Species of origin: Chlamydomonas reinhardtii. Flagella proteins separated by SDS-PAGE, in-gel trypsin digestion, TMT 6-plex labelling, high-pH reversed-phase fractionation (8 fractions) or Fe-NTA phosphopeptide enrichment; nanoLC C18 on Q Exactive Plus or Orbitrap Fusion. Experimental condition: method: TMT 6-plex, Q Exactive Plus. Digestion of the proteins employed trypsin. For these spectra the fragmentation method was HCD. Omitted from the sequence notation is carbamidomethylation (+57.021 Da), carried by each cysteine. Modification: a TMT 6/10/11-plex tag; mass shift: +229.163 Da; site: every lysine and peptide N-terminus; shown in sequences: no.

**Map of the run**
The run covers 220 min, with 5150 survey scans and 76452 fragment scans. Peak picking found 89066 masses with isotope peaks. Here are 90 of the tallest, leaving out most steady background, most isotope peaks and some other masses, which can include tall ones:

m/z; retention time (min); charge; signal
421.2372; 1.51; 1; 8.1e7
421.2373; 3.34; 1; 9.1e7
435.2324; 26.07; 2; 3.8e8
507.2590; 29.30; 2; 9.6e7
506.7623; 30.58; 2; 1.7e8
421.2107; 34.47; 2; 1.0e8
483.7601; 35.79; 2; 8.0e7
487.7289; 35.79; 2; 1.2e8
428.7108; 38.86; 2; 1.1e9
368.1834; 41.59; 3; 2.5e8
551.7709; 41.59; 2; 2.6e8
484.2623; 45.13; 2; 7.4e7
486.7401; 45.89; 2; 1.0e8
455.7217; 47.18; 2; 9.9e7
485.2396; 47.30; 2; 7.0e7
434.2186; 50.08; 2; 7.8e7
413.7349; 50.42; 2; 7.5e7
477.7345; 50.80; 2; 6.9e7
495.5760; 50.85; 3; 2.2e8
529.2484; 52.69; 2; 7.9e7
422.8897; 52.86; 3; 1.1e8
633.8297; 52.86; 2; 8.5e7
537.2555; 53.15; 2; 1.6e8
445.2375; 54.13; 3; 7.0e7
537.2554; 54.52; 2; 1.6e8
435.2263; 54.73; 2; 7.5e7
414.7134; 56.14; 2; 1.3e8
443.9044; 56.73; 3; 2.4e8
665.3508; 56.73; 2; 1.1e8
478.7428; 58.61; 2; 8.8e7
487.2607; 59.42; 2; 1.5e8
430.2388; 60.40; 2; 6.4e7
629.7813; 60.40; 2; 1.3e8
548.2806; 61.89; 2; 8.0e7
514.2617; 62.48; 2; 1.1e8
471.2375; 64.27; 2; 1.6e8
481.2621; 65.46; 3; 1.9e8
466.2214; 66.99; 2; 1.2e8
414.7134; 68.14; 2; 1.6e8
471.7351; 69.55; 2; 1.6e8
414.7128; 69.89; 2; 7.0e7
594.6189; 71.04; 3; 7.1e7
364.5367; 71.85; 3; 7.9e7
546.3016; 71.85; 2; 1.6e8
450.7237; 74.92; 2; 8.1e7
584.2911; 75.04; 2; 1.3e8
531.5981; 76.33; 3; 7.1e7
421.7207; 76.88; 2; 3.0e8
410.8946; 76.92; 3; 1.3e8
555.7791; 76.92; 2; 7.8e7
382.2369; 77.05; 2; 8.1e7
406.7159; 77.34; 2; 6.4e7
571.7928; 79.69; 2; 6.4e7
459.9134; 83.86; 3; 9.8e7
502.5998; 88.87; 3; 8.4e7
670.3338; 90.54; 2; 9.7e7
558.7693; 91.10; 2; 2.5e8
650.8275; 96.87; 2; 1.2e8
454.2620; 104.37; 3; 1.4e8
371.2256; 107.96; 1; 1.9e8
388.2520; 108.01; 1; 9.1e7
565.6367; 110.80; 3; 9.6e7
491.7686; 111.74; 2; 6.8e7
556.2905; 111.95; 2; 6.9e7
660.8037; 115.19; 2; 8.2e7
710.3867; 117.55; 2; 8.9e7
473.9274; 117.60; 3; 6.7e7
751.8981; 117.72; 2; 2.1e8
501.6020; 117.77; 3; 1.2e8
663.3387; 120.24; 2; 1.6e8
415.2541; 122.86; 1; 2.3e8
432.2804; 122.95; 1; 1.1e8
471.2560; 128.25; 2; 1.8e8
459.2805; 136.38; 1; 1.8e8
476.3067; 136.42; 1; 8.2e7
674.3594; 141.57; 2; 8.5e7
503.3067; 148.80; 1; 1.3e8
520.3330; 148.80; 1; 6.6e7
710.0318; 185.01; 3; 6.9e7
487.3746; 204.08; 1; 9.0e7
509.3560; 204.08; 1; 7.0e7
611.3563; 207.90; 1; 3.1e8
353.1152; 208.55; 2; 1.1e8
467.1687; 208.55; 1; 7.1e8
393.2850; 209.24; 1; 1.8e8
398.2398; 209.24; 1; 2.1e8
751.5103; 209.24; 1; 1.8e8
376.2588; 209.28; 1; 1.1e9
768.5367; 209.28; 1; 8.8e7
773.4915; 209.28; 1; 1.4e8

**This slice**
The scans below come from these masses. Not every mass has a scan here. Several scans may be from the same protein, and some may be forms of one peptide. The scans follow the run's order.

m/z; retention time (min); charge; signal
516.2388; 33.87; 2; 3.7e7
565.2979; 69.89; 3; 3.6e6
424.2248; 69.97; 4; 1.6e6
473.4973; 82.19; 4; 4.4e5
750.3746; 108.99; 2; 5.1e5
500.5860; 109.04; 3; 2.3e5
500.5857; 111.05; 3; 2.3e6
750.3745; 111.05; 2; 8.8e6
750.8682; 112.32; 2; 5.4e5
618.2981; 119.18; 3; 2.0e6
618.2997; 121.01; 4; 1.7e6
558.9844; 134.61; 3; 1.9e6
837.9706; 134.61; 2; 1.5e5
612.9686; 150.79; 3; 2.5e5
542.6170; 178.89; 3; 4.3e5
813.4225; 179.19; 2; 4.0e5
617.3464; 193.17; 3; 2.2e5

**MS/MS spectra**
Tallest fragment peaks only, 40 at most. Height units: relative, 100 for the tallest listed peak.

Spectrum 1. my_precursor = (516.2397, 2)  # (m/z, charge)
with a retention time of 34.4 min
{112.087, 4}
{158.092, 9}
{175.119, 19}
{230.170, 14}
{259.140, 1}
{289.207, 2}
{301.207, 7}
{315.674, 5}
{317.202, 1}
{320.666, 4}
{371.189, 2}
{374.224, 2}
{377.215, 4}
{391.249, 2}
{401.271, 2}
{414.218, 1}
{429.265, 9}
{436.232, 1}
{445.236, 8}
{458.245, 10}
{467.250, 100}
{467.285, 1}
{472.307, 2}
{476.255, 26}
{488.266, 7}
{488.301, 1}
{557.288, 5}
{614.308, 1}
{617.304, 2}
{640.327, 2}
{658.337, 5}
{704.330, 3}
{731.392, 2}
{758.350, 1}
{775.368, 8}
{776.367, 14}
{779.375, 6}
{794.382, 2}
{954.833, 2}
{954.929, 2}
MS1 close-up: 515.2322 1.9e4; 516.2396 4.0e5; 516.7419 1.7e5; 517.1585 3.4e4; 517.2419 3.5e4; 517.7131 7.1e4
Candidate sequences:
1) SGNS(ph)TTR: 85%
Source protein: Kinesin motor domain-containing protein (CHLRE_12g546100v5, A0A2K3D6I6)
Matched peaks: immonium R-NH3 = 112.087, y1-NH3+ = 158.092, y1+ = 175.119, cleaved tag = 230.170, y2-NH3+ = 259.140, a1+ = 289.207, b1+ = 317.202, b2+ = 374.224, y3+ = 377.215, parent-H3PO4++ = 467.250, b3+ = 488.266, b4-H3PO4+ = 557.288, y6-H3PO4+ = 617.304, b5-H3PO4+ = 658.337

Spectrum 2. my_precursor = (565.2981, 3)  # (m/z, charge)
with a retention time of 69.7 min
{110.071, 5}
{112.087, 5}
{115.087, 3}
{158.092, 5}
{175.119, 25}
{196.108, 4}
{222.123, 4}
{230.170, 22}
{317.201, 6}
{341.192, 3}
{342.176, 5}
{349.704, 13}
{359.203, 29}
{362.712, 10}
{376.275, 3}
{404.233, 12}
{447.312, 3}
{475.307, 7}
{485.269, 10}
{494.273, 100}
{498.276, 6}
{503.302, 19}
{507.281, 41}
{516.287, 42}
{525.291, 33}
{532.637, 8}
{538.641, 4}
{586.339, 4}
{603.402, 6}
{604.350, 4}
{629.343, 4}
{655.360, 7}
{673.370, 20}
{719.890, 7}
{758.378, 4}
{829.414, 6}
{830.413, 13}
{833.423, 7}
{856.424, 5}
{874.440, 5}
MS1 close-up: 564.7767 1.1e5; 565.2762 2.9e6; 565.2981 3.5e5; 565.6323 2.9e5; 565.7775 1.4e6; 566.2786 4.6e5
Candidate sequences:
1) GGDT(ph)GRTHGVAK: 55%
2) GGDTGRT(ph)HGVAK: 35%
Same sequence; the site is what is uncertain.
Source protein: Kinesin motor domain-containing protein (CHLRE_12g546100v5, A0A2K3D6I6)
Matched peaks, taking the likeliest candidate: immonium H = 110.071, immonium R-NH3 = 112.087, cleaved tag = 230.170, y1+ = 376.275, y2+ = 447.312, parent-H3PO4+++ = 532.637, y4+ = 603.402, y11-H3PO4++ = 655.360

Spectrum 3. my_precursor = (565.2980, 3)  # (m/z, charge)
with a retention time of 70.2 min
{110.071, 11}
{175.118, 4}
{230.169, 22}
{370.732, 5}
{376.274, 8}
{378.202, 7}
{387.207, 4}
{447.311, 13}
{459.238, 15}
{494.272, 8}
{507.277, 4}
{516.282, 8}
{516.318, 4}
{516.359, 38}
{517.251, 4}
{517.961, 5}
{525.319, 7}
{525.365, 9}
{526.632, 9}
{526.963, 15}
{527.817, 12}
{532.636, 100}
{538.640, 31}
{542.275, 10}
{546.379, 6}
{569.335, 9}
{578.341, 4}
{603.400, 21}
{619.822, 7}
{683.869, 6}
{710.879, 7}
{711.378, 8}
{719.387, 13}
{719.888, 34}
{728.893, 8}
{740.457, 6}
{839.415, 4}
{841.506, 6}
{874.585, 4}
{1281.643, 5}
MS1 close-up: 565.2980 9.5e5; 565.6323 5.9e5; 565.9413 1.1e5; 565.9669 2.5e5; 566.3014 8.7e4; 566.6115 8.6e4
Candidate sequences:
1) GGDT(ph)GRTHGVAK: 99%
Source protein: Kinesin motor domain-containing protein (CHLRE_12g546100v5, A0A2K3D6I6)
Matched peaks: immonium H = 110.071, cleaved tag = 230.169, y5++ = 370.732, y1+ = 376.274, b6-H3PO4++ = 378.202, y2+ = 447.311, b3+ = 459.238, y8++ = 527.817, parent-H3PO4+++ = 532.636, b4-H3PO4+ = 542.275, y3+ = 546.379, y9-H3PO4++ = 569.335, y4+ = 603.400, y5+ = 740.457, y6+ = 841.506

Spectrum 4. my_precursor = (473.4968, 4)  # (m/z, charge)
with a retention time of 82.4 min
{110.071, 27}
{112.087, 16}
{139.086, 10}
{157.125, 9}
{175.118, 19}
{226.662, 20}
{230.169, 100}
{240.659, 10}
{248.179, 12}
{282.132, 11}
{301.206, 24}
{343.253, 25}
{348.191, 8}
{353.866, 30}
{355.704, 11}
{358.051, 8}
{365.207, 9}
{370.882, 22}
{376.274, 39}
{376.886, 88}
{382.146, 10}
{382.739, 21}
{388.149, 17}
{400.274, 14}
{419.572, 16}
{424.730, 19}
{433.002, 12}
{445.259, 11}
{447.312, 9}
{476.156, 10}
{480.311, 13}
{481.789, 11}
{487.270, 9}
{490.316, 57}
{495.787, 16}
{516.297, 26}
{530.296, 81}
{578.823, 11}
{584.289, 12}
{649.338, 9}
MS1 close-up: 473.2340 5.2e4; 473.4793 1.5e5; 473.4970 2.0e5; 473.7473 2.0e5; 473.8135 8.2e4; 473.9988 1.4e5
Candidate sequences:
1) IHQRPES(ph)PM(ox)NK: 99%
Source protein: Kinesin motor domain-containing protein (CHLRE_12g546100v5, A0A2K3D6I6)
Matched peaks: immonium H = 110.071, immonium R-NH3 = 112.087, cleaved tag = 230.169, b2++ = 240.659, b1+ = 343.253, y1+ = 376.274, b4++ = 382.739, b2+ = 480.311, b6-NH3++ = 487.270, y2+ = 490.316, b6++ = 495.787, b7-H3PO4++ = 530.296, b8-H3PO4++ = 578.823

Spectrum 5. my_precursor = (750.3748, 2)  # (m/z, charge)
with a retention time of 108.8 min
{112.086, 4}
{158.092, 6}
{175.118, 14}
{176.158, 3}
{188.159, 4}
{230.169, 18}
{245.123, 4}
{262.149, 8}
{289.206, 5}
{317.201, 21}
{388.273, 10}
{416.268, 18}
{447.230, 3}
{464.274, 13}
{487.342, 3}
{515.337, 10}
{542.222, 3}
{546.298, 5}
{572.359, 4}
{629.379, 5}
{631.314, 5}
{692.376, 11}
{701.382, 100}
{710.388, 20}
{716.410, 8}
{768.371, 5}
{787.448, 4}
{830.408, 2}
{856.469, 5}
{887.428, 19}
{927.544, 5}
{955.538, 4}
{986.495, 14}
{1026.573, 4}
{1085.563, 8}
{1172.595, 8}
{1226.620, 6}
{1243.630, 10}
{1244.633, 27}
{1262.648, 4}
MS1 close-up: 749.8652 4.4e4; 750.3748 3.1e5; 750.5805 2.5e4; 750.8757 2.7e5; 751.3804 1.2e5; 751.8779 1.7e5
Candidate sequences:
1) SVVGGSAS(ph)VANSR: 99%
Source protein: Kinesin motor domain-containing protein (CHLRE_12g546100v5, A0A2K3D6I6)
Matched peaks: immonium R-NH3 = 112.086, y1-NH3+ = 158.092, y1+ = 175.118, cleaved tag = 230.169, y2-NH3+ = 245.123, y2+ = 262.149, a1+ = 289.206, b1+ = 317.201, a2+ = 388.273, b2+ = 416.268, y4+ = 447.230, a3+ = 487.342, b3+ = 515.337, y5+ = 546.298, b4+ = 572.359, b5+ = 629.379, parent-H3PO4++ = 701.382, b6+ = 716.410, b7+ = 787.448, y9-H3PO4+ = 830.408, b8-H3PO4+ = 856.469, y10-H3PO4+ = 887.428, b9-H3PO4+ = 955.538, y11-H3PO4+ = 986.495, b10-H3PO4+ = 1026.573, y12-H3PO4+ = 1085.563

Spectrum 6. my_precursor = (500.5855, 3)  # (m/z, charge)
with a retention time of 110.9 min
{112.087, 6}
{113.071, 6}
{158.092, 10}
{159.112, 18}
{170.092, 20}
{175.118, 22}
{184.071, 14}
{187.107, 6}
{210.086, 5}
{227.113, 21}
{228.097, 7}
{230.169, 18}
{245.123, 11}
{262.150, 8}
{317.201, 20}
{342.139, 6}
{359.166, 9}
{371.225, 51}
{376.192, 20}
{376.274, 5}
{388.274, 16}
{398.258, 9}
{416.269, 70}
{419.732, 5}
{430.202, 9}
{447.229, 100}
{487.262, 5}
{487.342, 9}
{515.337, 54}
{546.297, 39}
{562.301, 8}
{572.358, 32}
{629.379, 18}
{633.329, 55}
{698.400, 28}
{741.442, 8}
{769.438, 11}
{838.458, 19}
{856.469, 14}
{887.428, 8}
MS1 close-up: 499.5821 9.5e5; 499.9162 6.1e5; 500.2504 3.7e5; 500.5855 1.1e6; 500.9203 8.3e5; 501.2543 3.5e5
Same neutral mass as scan 5, in a different charge state, but 2 min later. A modification may sit on another residue here, which would move the fragments between the two sites. Shared peaks include that scan's b2+, b3+, b4+, b5+, y1+, y2+, y4+ and y5+.
Candidate sequences:
1) SVVGGS(ph)ASVANSR: 98%
Source protein: Kinesin motor domain-containing protein (CHLRE_12g546100v5, A0A2K3D6I6)
Matched peaks: immonium R-NH3 = 112.087, y1-NH3+ = 158.092, internal SV-CO = 159.112, y1+ = 175.118, internal SV = 187.107, cleaved tag = 230.169, y2-NH3+ = 245.123, y2+ = 262.150, b1+ = 317.201, y3-NH3+ = 359.166, y3+ = 376.192, a2+ = 388.274, b2-H2O+ = 398.258, b2+ = 416.269, y4-NH3+ = 430.202, y4+ = 447.229, a3+ = 487.342, b3+ = 515.337, y5+ = 546.297, b4+ = 572.358, b5+ = 629.379, y6+ = 633.329, b6-H3PO4+ = 698.400, b7-H3PO4+ = 769.438, b8-H3PO4+ = 856.469, y10-H3PO4+ = 887.428

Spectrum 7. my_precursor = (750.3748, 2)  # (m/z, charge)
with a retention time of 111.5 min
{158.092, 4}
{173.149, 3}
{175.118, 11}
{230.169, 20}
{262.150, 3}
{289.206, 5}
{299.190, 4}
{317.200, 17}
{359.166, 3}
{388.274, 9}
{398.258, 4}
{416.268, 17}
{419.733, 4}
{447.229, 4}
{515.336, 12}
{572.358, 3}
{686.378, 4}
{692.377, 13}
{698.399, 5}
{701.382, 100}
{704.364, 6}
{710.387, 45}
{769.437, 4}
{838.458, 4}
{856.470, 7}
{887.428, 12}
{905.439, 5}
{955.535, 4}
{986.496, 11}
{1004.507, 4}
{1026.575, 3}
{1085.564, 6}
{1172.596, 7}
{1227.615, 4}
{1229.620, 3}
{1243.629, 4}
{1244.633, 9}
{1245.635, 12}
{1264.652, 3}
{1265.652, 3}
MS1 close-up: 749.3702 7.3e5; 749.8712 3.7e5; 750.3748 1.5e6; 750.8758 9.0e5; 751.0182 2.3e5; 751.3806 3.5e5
Same precursor as scan 5, but 3 min later. A modification may sit on another residue here, which would move the fragments between the two sites. Shared peaks include scan 5's b1+, b2+, b3+, b4+, y1+, y2+ and y4+.
Candidate sequences:
1) SVVGGS(ph)ASVANSR: 98%
Source protein: Kinesin motor domain-containing protein (CHLRE_12g546100v5, A0A2K3D6I6)
Matched peaks: y1-NH3+ = 158.092, y1+ = 175.118, cleaved tag = 230.169, y2+ = 262.150, a1+ = 289.206, b1+ = 317.200, y3-NH3+ = 359.166, a2+ = 388.274, b2-H2O+ = 398.258, b2+ = 416.268, y4+ = 447.229, b3+ = 515.336, b4+ = 572.358, b6-H3PO4+ = 698.399, parent-H3PO4++ = 701.382, y7+ = 704.364, b7-H3PO4+ = 769.437, b8-H3PO4+ = 856.470, y10-H3PO4+ = 887.428, b9-H3PO4+ = 955.535, y11-H3PO4+ = 986.496, b10-H3PO4+ = 1026.575, y12-H3PO4+ = 1085.564

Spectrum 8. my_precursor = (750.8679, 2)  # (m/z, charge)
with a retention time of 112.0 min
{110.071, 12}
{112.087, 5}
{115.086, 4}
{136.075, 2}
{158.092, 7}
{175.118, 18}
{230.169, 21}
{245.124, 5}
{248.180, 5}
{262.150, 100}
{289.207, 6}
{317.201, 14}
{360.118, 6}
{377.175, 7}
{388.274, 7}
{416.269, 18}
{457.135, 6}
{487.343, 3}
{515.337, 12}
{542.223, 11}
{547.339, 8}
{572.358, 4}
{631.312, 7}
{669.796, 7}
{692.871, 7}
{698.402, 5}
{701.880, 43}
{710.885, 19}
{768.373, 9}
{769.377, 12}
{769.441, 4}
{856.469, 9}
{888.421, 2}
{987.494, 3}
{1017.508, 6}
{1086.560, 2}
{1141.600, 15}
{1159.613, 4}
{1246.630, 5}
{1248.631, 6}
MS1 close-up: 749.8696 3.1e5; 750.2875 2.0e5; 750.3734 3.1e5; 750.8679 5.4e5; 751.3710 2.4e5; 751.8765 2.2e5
Compared with scan 5, the neutral mass is about 0.99 Da heavier. Shared peaks include scan 5's b1+, b2+, b3+, b4+ and y1+.
Candidate sequences:
1) SVVGGSASVAN(deam)S(ph)R: 60%
Source protein: Kinesin motor domain-containing protein (CHLRE_12g546100v5, A0A2K3D6I6), if the peptide is right
Matched peaks: immonium R-NH3 = 112.087, y1-NH3+ = 158.092, y1+ = 175.118, cleaved tag = 230.169, a1+ = 289.207, b1+ = 317.201, a2+ = 388.274, b2+ = 416.269, a3+ = 487.343, b3+ = 515.337, b4+ = 572.358, b6-H2O+ = 698.402, parent-H3PO4++ = 701.880, b7-H2O+ = 769.441, b8-H2O+ = 856.469, y10-H3PO4+ = 888.421, y12-H3PO4+ = 1086.560, b11-H2O+ = 1141.600, b11+ = 1159.613

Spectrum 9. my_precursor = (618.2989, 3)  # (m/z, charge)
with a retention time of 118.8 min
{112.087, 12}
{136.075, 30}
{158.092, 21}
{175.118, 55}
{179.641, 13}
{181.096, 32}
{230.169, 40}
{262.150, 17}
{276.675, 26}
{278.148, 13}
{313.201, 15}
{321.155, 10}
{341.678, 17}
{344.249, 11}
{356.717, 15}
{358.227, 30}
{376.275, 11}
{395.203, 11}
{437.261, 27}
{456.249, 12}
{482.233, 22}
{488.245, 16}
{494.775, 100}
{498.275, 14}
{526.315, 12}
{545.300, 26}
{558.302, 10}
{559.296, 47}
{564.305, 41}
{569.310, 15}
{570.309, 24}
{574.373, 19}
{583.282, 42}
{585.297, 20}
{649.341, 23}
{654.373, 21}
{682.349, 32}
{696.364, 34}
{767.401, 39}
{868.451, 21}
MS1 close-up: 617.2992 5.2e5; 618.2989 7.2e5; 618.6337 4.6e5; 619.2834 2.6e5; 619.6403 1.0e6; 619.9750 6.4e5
Candidate sequences:
1) RPS(ph)TSM(ox)TALTSGYR: 85%
2) RPSTS(ph)M(ox)TALTSGYR: 10%
3) RPST(ph)SM(ox)TALTSGYR: 5%
Same sequence; the site is what is uncertain.
Source protein: Kinesin motor domain-containing protein (CHLRE_12g546100v5, A0A2K3D6I6)
Matched peaks, taking the likeliest candidate: immonium R-NH3 = 112.087, immonium Y = 136.075, y1-NH3+ = 158.092, y1+ = 175.118, cleaved tag = 230.169, b3-H3PO4++ = 276.675, y2-NH3+ = 321.155, y3+ = 395.203, y4+ = 482.233, y5+ = 583.282, y6+ = 696.364, y7+ = 767.401, y8+ = 868.451

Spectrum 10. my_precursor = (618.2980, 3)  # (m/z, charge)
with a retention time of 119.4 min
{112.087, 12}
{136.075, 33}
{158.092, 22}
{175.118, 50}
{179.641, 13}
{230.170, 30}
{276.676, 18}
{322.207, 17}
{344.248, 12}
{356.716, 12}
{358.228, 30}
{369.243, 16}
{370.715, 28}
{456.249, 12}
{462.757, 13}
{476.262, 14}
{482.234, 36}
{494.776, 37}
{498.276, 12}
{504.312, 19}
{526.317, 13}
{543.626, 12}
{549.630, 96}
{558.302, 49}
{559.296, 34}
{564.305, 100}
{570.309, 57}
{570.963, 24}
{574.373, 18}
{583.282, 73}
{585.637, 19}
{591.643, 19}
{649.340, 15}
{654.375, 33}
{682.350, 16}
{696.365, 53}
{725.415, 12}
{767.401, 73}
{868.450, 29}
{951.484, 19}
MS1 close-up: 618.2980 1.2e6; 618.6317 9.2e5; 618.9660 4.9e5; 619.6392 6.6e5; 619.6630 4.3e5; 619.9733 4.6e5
Same precursor as scan 9. Shared peaks include scan 9's y1+, y4+, y5+, y6+, y7+ and y8+.
Candidate sequences:
1) RPS(ph)TSM(ox)TALTSGYR: 75%
2) RPSTS(ph)M(ox)TALTSGYR: 15%
3) RPST(ph)SM(ox)TALTSGYR: 5%
Same sequence; the site is what is uncertain.
Source protein: Kinesin motor domain-containing protein (CHLRE_12g546100v5, A0A2K3D6I6)
Matched peaks, taking the likeliest candidate: immonium R-NH3 = 112.087, immonium Y = 136.075, y1-NH3+ = 158.092, y1+ = 175.118, cleaved tag = 230.170, b3-H3PO4++ = 276.676, b5-H3PO4++ = 370.715, y4+ = 482.234, y5+ = 583.282, parent-H3PO4+++ = 585.637, y6+ = 696.365, y7+ = 767.401, y8+ = 868.450, y9-CH4SO+ = 951.484

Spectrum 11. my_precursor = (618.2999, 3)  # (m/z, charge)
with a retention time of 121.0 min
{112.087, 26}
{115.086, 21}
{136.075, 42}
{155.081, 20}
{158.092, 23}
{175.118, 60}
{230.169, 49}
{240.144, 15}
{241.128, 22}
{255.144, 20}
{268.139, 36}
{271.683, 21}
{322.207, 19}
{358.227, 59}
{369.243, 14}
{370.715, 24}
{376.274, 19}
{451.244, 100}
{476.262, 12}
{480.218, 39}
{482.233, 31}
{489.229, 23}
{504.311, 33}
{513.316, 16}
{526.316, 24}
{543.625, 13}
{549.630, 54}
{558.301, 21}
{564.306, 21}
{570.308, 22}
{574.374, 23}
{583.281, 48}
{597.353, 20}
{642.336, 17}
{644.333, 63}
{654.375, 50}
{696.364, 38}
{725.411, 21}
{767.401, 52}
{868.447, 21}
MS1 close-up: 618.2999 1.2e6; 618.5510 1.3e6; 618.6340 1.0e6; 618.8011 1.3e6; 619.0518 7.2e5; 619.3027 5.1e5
Same precursor as scan 9, but 2 min later. A modification may sit on another residue here, which would move the fragments between the two sites. The peaks in common include scan 9's y1+, y4+, y5+, y6+, y7+ and y8+.
Candidate sequences:
1) RPSTS(ph)M(ox)TALTSGYR: 55%
2) RPST(ph)SM(ox)TALTSGYR: 20%
3) RPS(ph)TSM(ox)TALTSGYR: 20%
Same sequence; the site is what is uncertain.
Source protein: Kinesin motor domain-containing protein (CHLRE_12g546100v5, A0A2K3D6I6)
Matched peaks, taking the likeliest candidate: immonium R-NH3 = 112.087, immonium Y = 136.075, y1-NH3+ = 158.092, y1+ = 175.118, cleaved tag = 230.169, b5-H3PO4++ = 370.715, y4+ = 482.233, y5+ = 583.281, b4-NH3+ = 654.375, y6+ = 696.364, y7+ = 767.401, y8+ = 868.447

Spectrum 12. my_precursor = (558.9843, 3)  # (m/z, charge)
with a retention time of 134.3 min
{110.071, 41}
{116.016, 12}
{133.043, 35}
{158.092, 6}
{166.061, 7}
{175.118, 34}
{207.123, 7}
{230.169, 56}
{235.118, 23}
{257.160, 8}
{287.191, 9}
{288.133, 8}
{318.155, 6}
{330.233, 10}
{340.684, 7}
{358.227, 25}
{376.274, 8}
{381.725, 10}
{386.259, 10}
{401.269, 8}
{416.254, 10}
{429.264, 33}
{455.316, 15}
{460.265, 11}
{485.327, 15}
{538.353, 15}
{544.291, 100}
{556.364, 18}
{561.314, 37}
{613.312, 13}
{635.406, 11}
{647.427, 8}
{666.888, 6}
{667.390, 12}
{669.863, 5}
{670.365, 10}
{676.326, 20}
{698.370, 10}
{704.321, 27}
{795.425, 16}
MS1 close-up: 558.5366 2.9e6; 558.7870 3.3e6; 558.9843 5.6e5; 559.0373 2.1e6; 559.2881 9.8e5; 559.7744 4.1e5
Candidate sequences:
1) ALAAHS(ph)PAGTLK: 90%
Source protein: Kinesin motor domain-containing protein (CHLRE_12g546100v5, A0A2K3D6I6)
Matched peaks: immonium H = 110.071, cleaved tag = 230.169, y3-NH3++ = 287.191, y1+ = 376.274, b6-H3PO4++ = 381.725, b3+ = 485.327, b4-H2O+ = 538.353, b4+ = 556.364, y4+ = 647.427

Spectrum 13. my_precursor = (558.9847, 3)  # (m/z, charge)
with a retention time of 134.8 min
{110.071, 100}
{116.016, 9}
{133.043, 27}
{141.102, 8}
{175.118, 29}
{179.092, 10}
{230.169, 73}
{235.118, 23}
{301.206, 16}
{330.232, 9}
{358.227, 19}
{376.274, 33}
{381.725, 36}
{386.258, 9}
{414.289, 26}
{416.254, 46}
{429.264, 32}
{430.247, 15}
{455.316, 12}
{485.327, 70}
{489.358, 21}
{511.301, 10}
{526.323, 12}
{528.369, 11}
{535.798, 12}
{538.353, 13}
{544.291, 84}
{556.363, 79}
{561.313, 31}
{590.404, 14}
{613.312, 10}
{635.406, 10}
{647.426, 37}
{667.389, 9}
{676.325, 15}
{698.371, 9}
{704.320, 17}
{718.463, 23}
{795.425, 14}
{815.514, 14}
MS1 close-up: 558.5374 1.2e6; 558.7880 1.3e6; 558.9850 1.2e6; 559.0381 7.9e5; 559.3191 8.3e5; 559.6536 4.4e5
Same precursor as scan 12. Shared peaks include that scan's b3+, b4+, y1+ and y4+.
Candidate sequences:
1) ALAAHS(ph)PAGTLK: 99%
Source protein: Kinesin motor domain-containing protein (CHLRE_12g546100v5, A0A2K3D6I6)
Matched peaks: immonium H = 110.071, cleaved tag = 230.169, b1+ = 301.206, y1+ = 376.274, b6-H3PO4++ = 381.725, b2+ = 414.289, b7-H3PO4++ = 430.247, b3+ = 485.327, y2+ = 489.358, y8-H3PO4++ = 511.301, parent-H3PO4+++ = 526.323, a4+ = 528.369, b4-H2O+ = 538.353, b4+ = 556.363, y3+ = 590.404, y4+ = 647.426, y5+ = 718.463, y6+ = 815.514

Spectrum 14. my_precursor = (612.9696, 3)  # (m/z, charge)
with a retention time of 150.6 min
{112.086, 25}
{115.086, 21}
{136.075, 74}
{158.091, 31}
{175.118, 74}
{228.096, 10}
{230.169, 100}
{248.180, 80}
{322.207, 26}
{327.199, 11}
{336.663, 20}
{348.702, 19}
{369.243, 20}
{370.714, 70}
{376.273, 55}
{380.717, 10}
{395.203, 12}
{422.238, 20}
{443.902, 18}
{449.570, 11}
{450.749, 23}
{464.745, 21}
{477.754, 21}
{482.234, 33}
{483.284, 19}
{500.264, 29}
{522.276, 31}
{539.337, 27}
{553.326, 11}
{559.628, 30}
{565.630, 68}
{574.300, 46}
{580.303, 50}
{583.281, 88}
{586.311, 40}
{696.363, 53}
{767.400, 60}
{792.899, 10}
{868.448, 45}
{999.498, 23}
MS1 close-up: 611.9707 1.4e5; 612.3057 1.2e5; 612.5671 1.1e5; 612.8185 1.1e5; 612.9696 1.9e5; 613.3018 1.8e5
Against scan 9, this peptide measures about 15.99 Da lighter. Shared peaks include scan 9's y1+, y3+, y4+, y5+, y6+, y7+ and y8+.
Candidate sequences:
1) RPST(ph)SMTALTSGYR: 65%
2) RPSTS(ph)MTALTSGYR: 20%
3) RPS(ph)TSMTALTSGYR: 15%
Same sequence; the site is what is uncertain.
Source protein: Kinesin motor domain-containing protein (CHLRE_12g546100v5, A0A2K3D6I6)
Matched peaks, taking the likeliest candidate: immonium R-NH3 = 112.086, immonium Y = 136.075, y1-NH3+ = 158.091, y1+ = 175.118, cleaved tag = 230.169, b4-H3PO4++ = 327.199, b5-H3PO4++ = 370.714, y3+ = 395.203, y4+ = 482.234, b8-H3PO4++ = 522.276, b3-NH3+ = 553.326, parent-H3PO4+++ = 580.303, y5+ = 583.281, y6+ = 696.363, y7+ = 767.400, y8+ = 868.448, y9+ = 999.498

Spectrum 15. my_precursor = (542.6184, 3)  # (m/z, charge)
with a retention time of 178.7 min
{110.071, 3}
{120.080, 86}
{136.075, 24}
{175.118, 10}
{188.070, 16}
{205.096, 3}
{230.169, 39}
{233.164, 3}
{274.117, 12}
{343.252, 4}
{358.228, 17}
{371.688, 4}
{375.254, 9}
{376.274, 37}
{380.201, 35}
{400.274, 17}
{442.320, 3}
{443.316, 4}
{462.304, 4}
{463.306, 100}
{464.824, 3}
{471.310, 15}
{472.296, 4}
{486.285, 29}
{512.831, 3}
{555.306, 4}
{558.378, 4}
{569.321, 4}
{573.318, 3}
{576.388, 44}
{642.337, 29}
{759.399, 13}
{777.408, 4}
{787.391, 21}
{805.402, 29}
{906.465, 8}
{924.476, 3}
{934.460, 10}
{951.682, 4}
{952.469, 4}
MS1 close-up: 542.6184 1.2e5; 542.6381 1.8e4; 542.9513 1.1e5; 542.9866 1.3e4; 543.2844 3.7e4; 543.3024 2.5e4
Candidate sequences:
1) QQSS(ph)YFLSK: 90%
2) QQS(ph)SYFLSK: 5%
Same sequence; the site is what is uncertain.
Source protein: Kinesin motor domain-containing protein (CHLRE_12g546100v5, A0A2K3D6I6)
Matched peaks, taking the likeliest candidate: immonium F = 120.080, immonium Y = 136.075, cleaved tag = 230.169, b1+ = 358.228, y1+ = 376.274, y2+ = 463.306, b2+ = 486.285, b3-H2O+ = 555.306, y3-H2O+ = 558.378, b3+ = 573.318, y3+ = 576.388, b4-H3PO4+ = 642.337, b5-H3PO4+ = 805.402, b6-H3PO4+ = 952.469

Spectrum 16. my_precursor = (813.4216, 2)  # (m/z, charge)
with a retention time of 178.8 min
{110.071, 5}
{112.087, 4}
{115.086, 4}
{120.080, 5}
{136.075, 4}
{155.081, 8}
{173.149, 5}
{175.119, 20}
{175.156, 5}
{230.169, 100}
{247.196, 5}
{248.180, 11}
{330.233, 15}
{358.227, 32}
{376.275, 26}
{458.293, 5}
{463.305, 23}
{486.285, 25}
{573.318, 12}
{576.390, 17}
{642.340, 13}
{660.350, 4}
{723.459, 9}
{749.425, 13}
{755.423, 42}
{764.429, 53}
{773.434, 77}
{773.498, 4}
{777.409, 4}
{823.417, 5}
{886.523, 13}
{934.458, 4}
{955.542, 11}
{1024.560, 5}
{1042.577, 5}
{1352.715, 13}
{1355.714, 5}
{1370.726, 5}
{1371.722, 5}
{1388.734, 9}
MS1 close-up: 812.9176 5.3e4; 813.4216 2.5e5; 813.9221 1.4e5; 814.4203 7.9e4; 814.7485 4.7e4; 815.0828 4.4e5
The same neutral mass as scan 15, at another charge and at about the same time. The peaks in common include scan 15's b1+, b2+, b3+, y1+, y2+ and y3+.
Candidate sequences:
1) QQSS(ph)YFLSK: 98%
Source protein: Kinesin motor domain-containing protein (CHLRE_12g546100v5, A0A2K3D6I6)
Matched peaks: immonium F = 120.080, immonium Y = 136.075, cleaved tag = 230.169, a1+ = 330.233, b1+ = 358.227, y1+ = 376.275, a2+ = 458.293, y2+ = 463.305, b2+ = 486.285, b3+ = 573.318, y3+ = 576.390, b4-H3PO4+ = 642.340, y4+ = 723.459, parent-H3PO4++ = 764.429, y5+ = 886.523, y6-H3PO4+ = 955.542, y7-H3PO4+ = 1042.577

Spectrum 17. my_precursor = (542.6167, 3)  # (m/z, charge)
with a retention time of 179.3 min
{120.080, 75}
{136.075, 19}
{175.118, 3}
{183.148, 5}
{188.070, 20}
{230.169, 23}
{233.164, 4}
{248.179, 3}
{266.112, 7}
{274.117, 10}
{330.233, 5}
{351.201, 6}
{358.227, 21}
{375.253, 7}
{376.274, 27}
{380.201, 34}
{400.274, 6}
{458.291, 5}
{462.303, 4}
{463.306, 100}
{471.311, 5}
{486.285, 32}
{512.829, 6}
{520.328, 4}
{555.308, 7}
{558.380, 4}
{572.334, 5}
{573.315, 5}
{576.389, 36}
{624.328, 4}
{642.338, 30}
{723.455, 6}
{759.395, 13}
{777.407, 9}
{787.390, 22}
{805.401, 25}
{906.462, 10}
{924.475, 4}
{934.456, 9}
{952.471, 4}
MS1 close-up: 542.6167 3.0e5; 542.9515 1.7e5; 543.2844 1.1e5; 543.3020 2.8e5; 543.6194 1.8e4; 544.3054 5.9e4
Same neutral mass as scan 16, at another charge and at about the same time. Recurring here: that scan's b1+, b2+, b3+, y1+, y2+, y3+ and y4+.
Candidate sequences:
1) QQSS(ph)YFLSK: 90%
2) QQS(ph)SYFLSK: 5%
Same sequence; the site is what is uncertain.
Source protein: Kinesin motor domain-containing protein (CHLRE_12g546100v5, A0A2K3D6I6)
Matched peaks, taking the likeliest candidate: immonium F = 120.080, immonium Y = 136.075, cleaved tag = 230.169, a1+ = 330.233, b1+ = 358.227, y1+ = 376.274, a2+ = 458.291, y2+ = 463.306, b2+ = 486.285, b3-H2O+ = 555.308, y3-H2O+ = 558.380, b3+ = 573.315, y3+ = 576.389, b4-H3PO4+ = 642.338, y4+ = 723.455, b5-H3PO4+ = 805.401, b6-H3PO4+ = 952.471

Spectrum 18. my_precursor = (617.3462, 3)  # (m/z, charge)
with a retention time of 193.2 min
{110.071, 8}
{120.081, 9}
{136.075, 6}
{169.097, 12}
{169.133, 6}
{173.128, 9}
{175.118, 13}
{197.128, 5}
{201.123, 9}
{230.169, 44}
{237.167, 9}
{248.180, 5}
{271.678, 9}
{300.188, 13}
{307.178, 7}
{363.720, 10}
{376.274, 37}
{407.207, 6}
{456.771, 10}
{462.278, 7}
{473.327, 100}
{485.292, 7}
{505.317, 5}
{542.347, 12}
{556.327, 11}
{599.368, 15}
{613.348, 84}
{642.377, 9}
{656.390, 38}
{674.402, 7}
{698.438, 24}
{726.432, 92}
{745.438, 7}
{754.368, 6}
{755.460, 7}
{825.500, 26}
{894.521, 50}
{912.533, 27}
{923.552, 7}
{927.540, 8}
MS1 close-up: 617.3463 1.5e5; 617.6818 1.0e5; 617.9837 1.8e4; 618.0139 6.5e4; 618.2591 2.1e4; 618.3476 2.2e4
Candidate sequences:
1) PGTAGLVSLAGGS(ph)PK: 99%
Source protein: Kinesin motor domain-containing protein (CHLRE_12g546100v5, A0A2K3D6I6)
Matched peaks: internal SL-CO = 173.128, internal SL = 201.123, cleaved tag = 230.169, y2++ = 237.167, y3-H3PO4++ = 271.678, y4-H3PO4++ = 300.188, y1+ = 376.274, y2+ = 473.327, b3+ = 485.292, y3-H3PO4+ = 542.347, b4+ = 556.327, y4-H3PO4+ = 599.368, b5+ = 613.348, y5-H3PO4+ = 656.390, a6+ = 698.438, b6+ = 726.432, y5+ = 754.368, b7+ = 825.500, b8-H2O+ = 894.521, b8+ = 912.533, y8-H3PO4+ = 927.540

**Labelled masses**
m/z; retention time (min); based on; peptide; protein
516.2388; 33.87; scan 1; SGNS(ph)TTR; Kinesin motor domain-containing protein (A0A2K3D6I6)
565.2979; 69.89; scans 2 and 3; GGDT(ph)GRTHGVAK; Kinesin motor domain-containing protein (A0A2K3D6I6)
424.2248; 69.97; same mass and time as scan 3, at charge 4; GGDT(ph)GRTHGVAK; Kinesin motor domain-containing protein (A0A2K3D6I6)
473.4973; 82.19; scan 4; IHQRPES(ph)PM(ox)NK; Kinesin motor domain-containing protein (A0A2K3D6I6)
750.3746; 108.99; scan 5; SVVGGSAS(ph)VANSR; Kinesin motor domain-containing protein (A0A2K3D6I6)
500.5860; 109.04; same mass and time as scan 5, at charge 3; SVVGGSAS(ph)VANSR; Kinesin motor domain-containing protein (A0A2K3D6I6)
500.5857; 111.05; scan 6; SVVGGS(ph)ASVANSR; Kinesin motor domain-containing protein (A0A2K3D6I6)
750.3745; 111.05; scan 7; SVVGGS(ph)ASVANSR; Kinesin motor domain-containing protein (A0A2K3D6I6)
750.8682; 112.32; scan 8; SVVGGSASVAN(deam)S(ph)R (uncertain); Kinesin motor domain-containing protein (A0A2K3D6I6), if the peptide is right
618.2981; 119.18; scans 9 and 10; RPS(ph)TSM(ox)TALTSGYR (site uncertain); Kinesin motor domain-containing protein (A0A2K3D6I6)
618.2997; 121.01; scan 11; RPSTS(ph)M(ox)TALTSGYR (site uncertain); Kinesin motor domain-containing protein (A0A2K3D6I6)
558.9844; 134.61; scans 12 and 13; ALAAHS(ph)PAGTLK; Kinesin motor domain-containing protein (A0A2K3D6I6)
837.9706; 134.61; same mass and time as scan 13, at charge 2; ALAAHS(ph)PAGTLK; Kinesin motor domain-containing protein (A0A2K3D6I6)
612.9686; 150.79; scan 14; RPST(ph)SMTALTSGYR (site uncertain); Kinesin motor domain-containing protein (A0A2K3D6I6)
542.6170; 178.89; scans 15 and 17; QQSS(ph)YFLSK (site uncertain); Kinesin motor domain-containing protein (A0A2K3D6I6)
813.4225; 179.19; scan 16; QQSS(ph)YFLSK; Kinesin motor domain-containing protein (A0A2K3D6I6)
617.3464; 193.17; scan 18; PGTAGLVSLAGGS(ph)PK; Kinesin motor domain-containing protein (A0A2K3D6I6)

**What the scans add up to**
- Scans 1, 2, 3, 4, 5, 6, 7, 9, 10, 11, 12, 13, 14, 15, 16, 17 and 18: 8 peptides of Kinesin motor domain-containing protein (CHLRE_12g546100v5, A0A2K3D6I6). These scans cover residues 552-576, 736-744, 966-988 and 1012-1047 of its 1054 residues. Scan 8 may belong here too.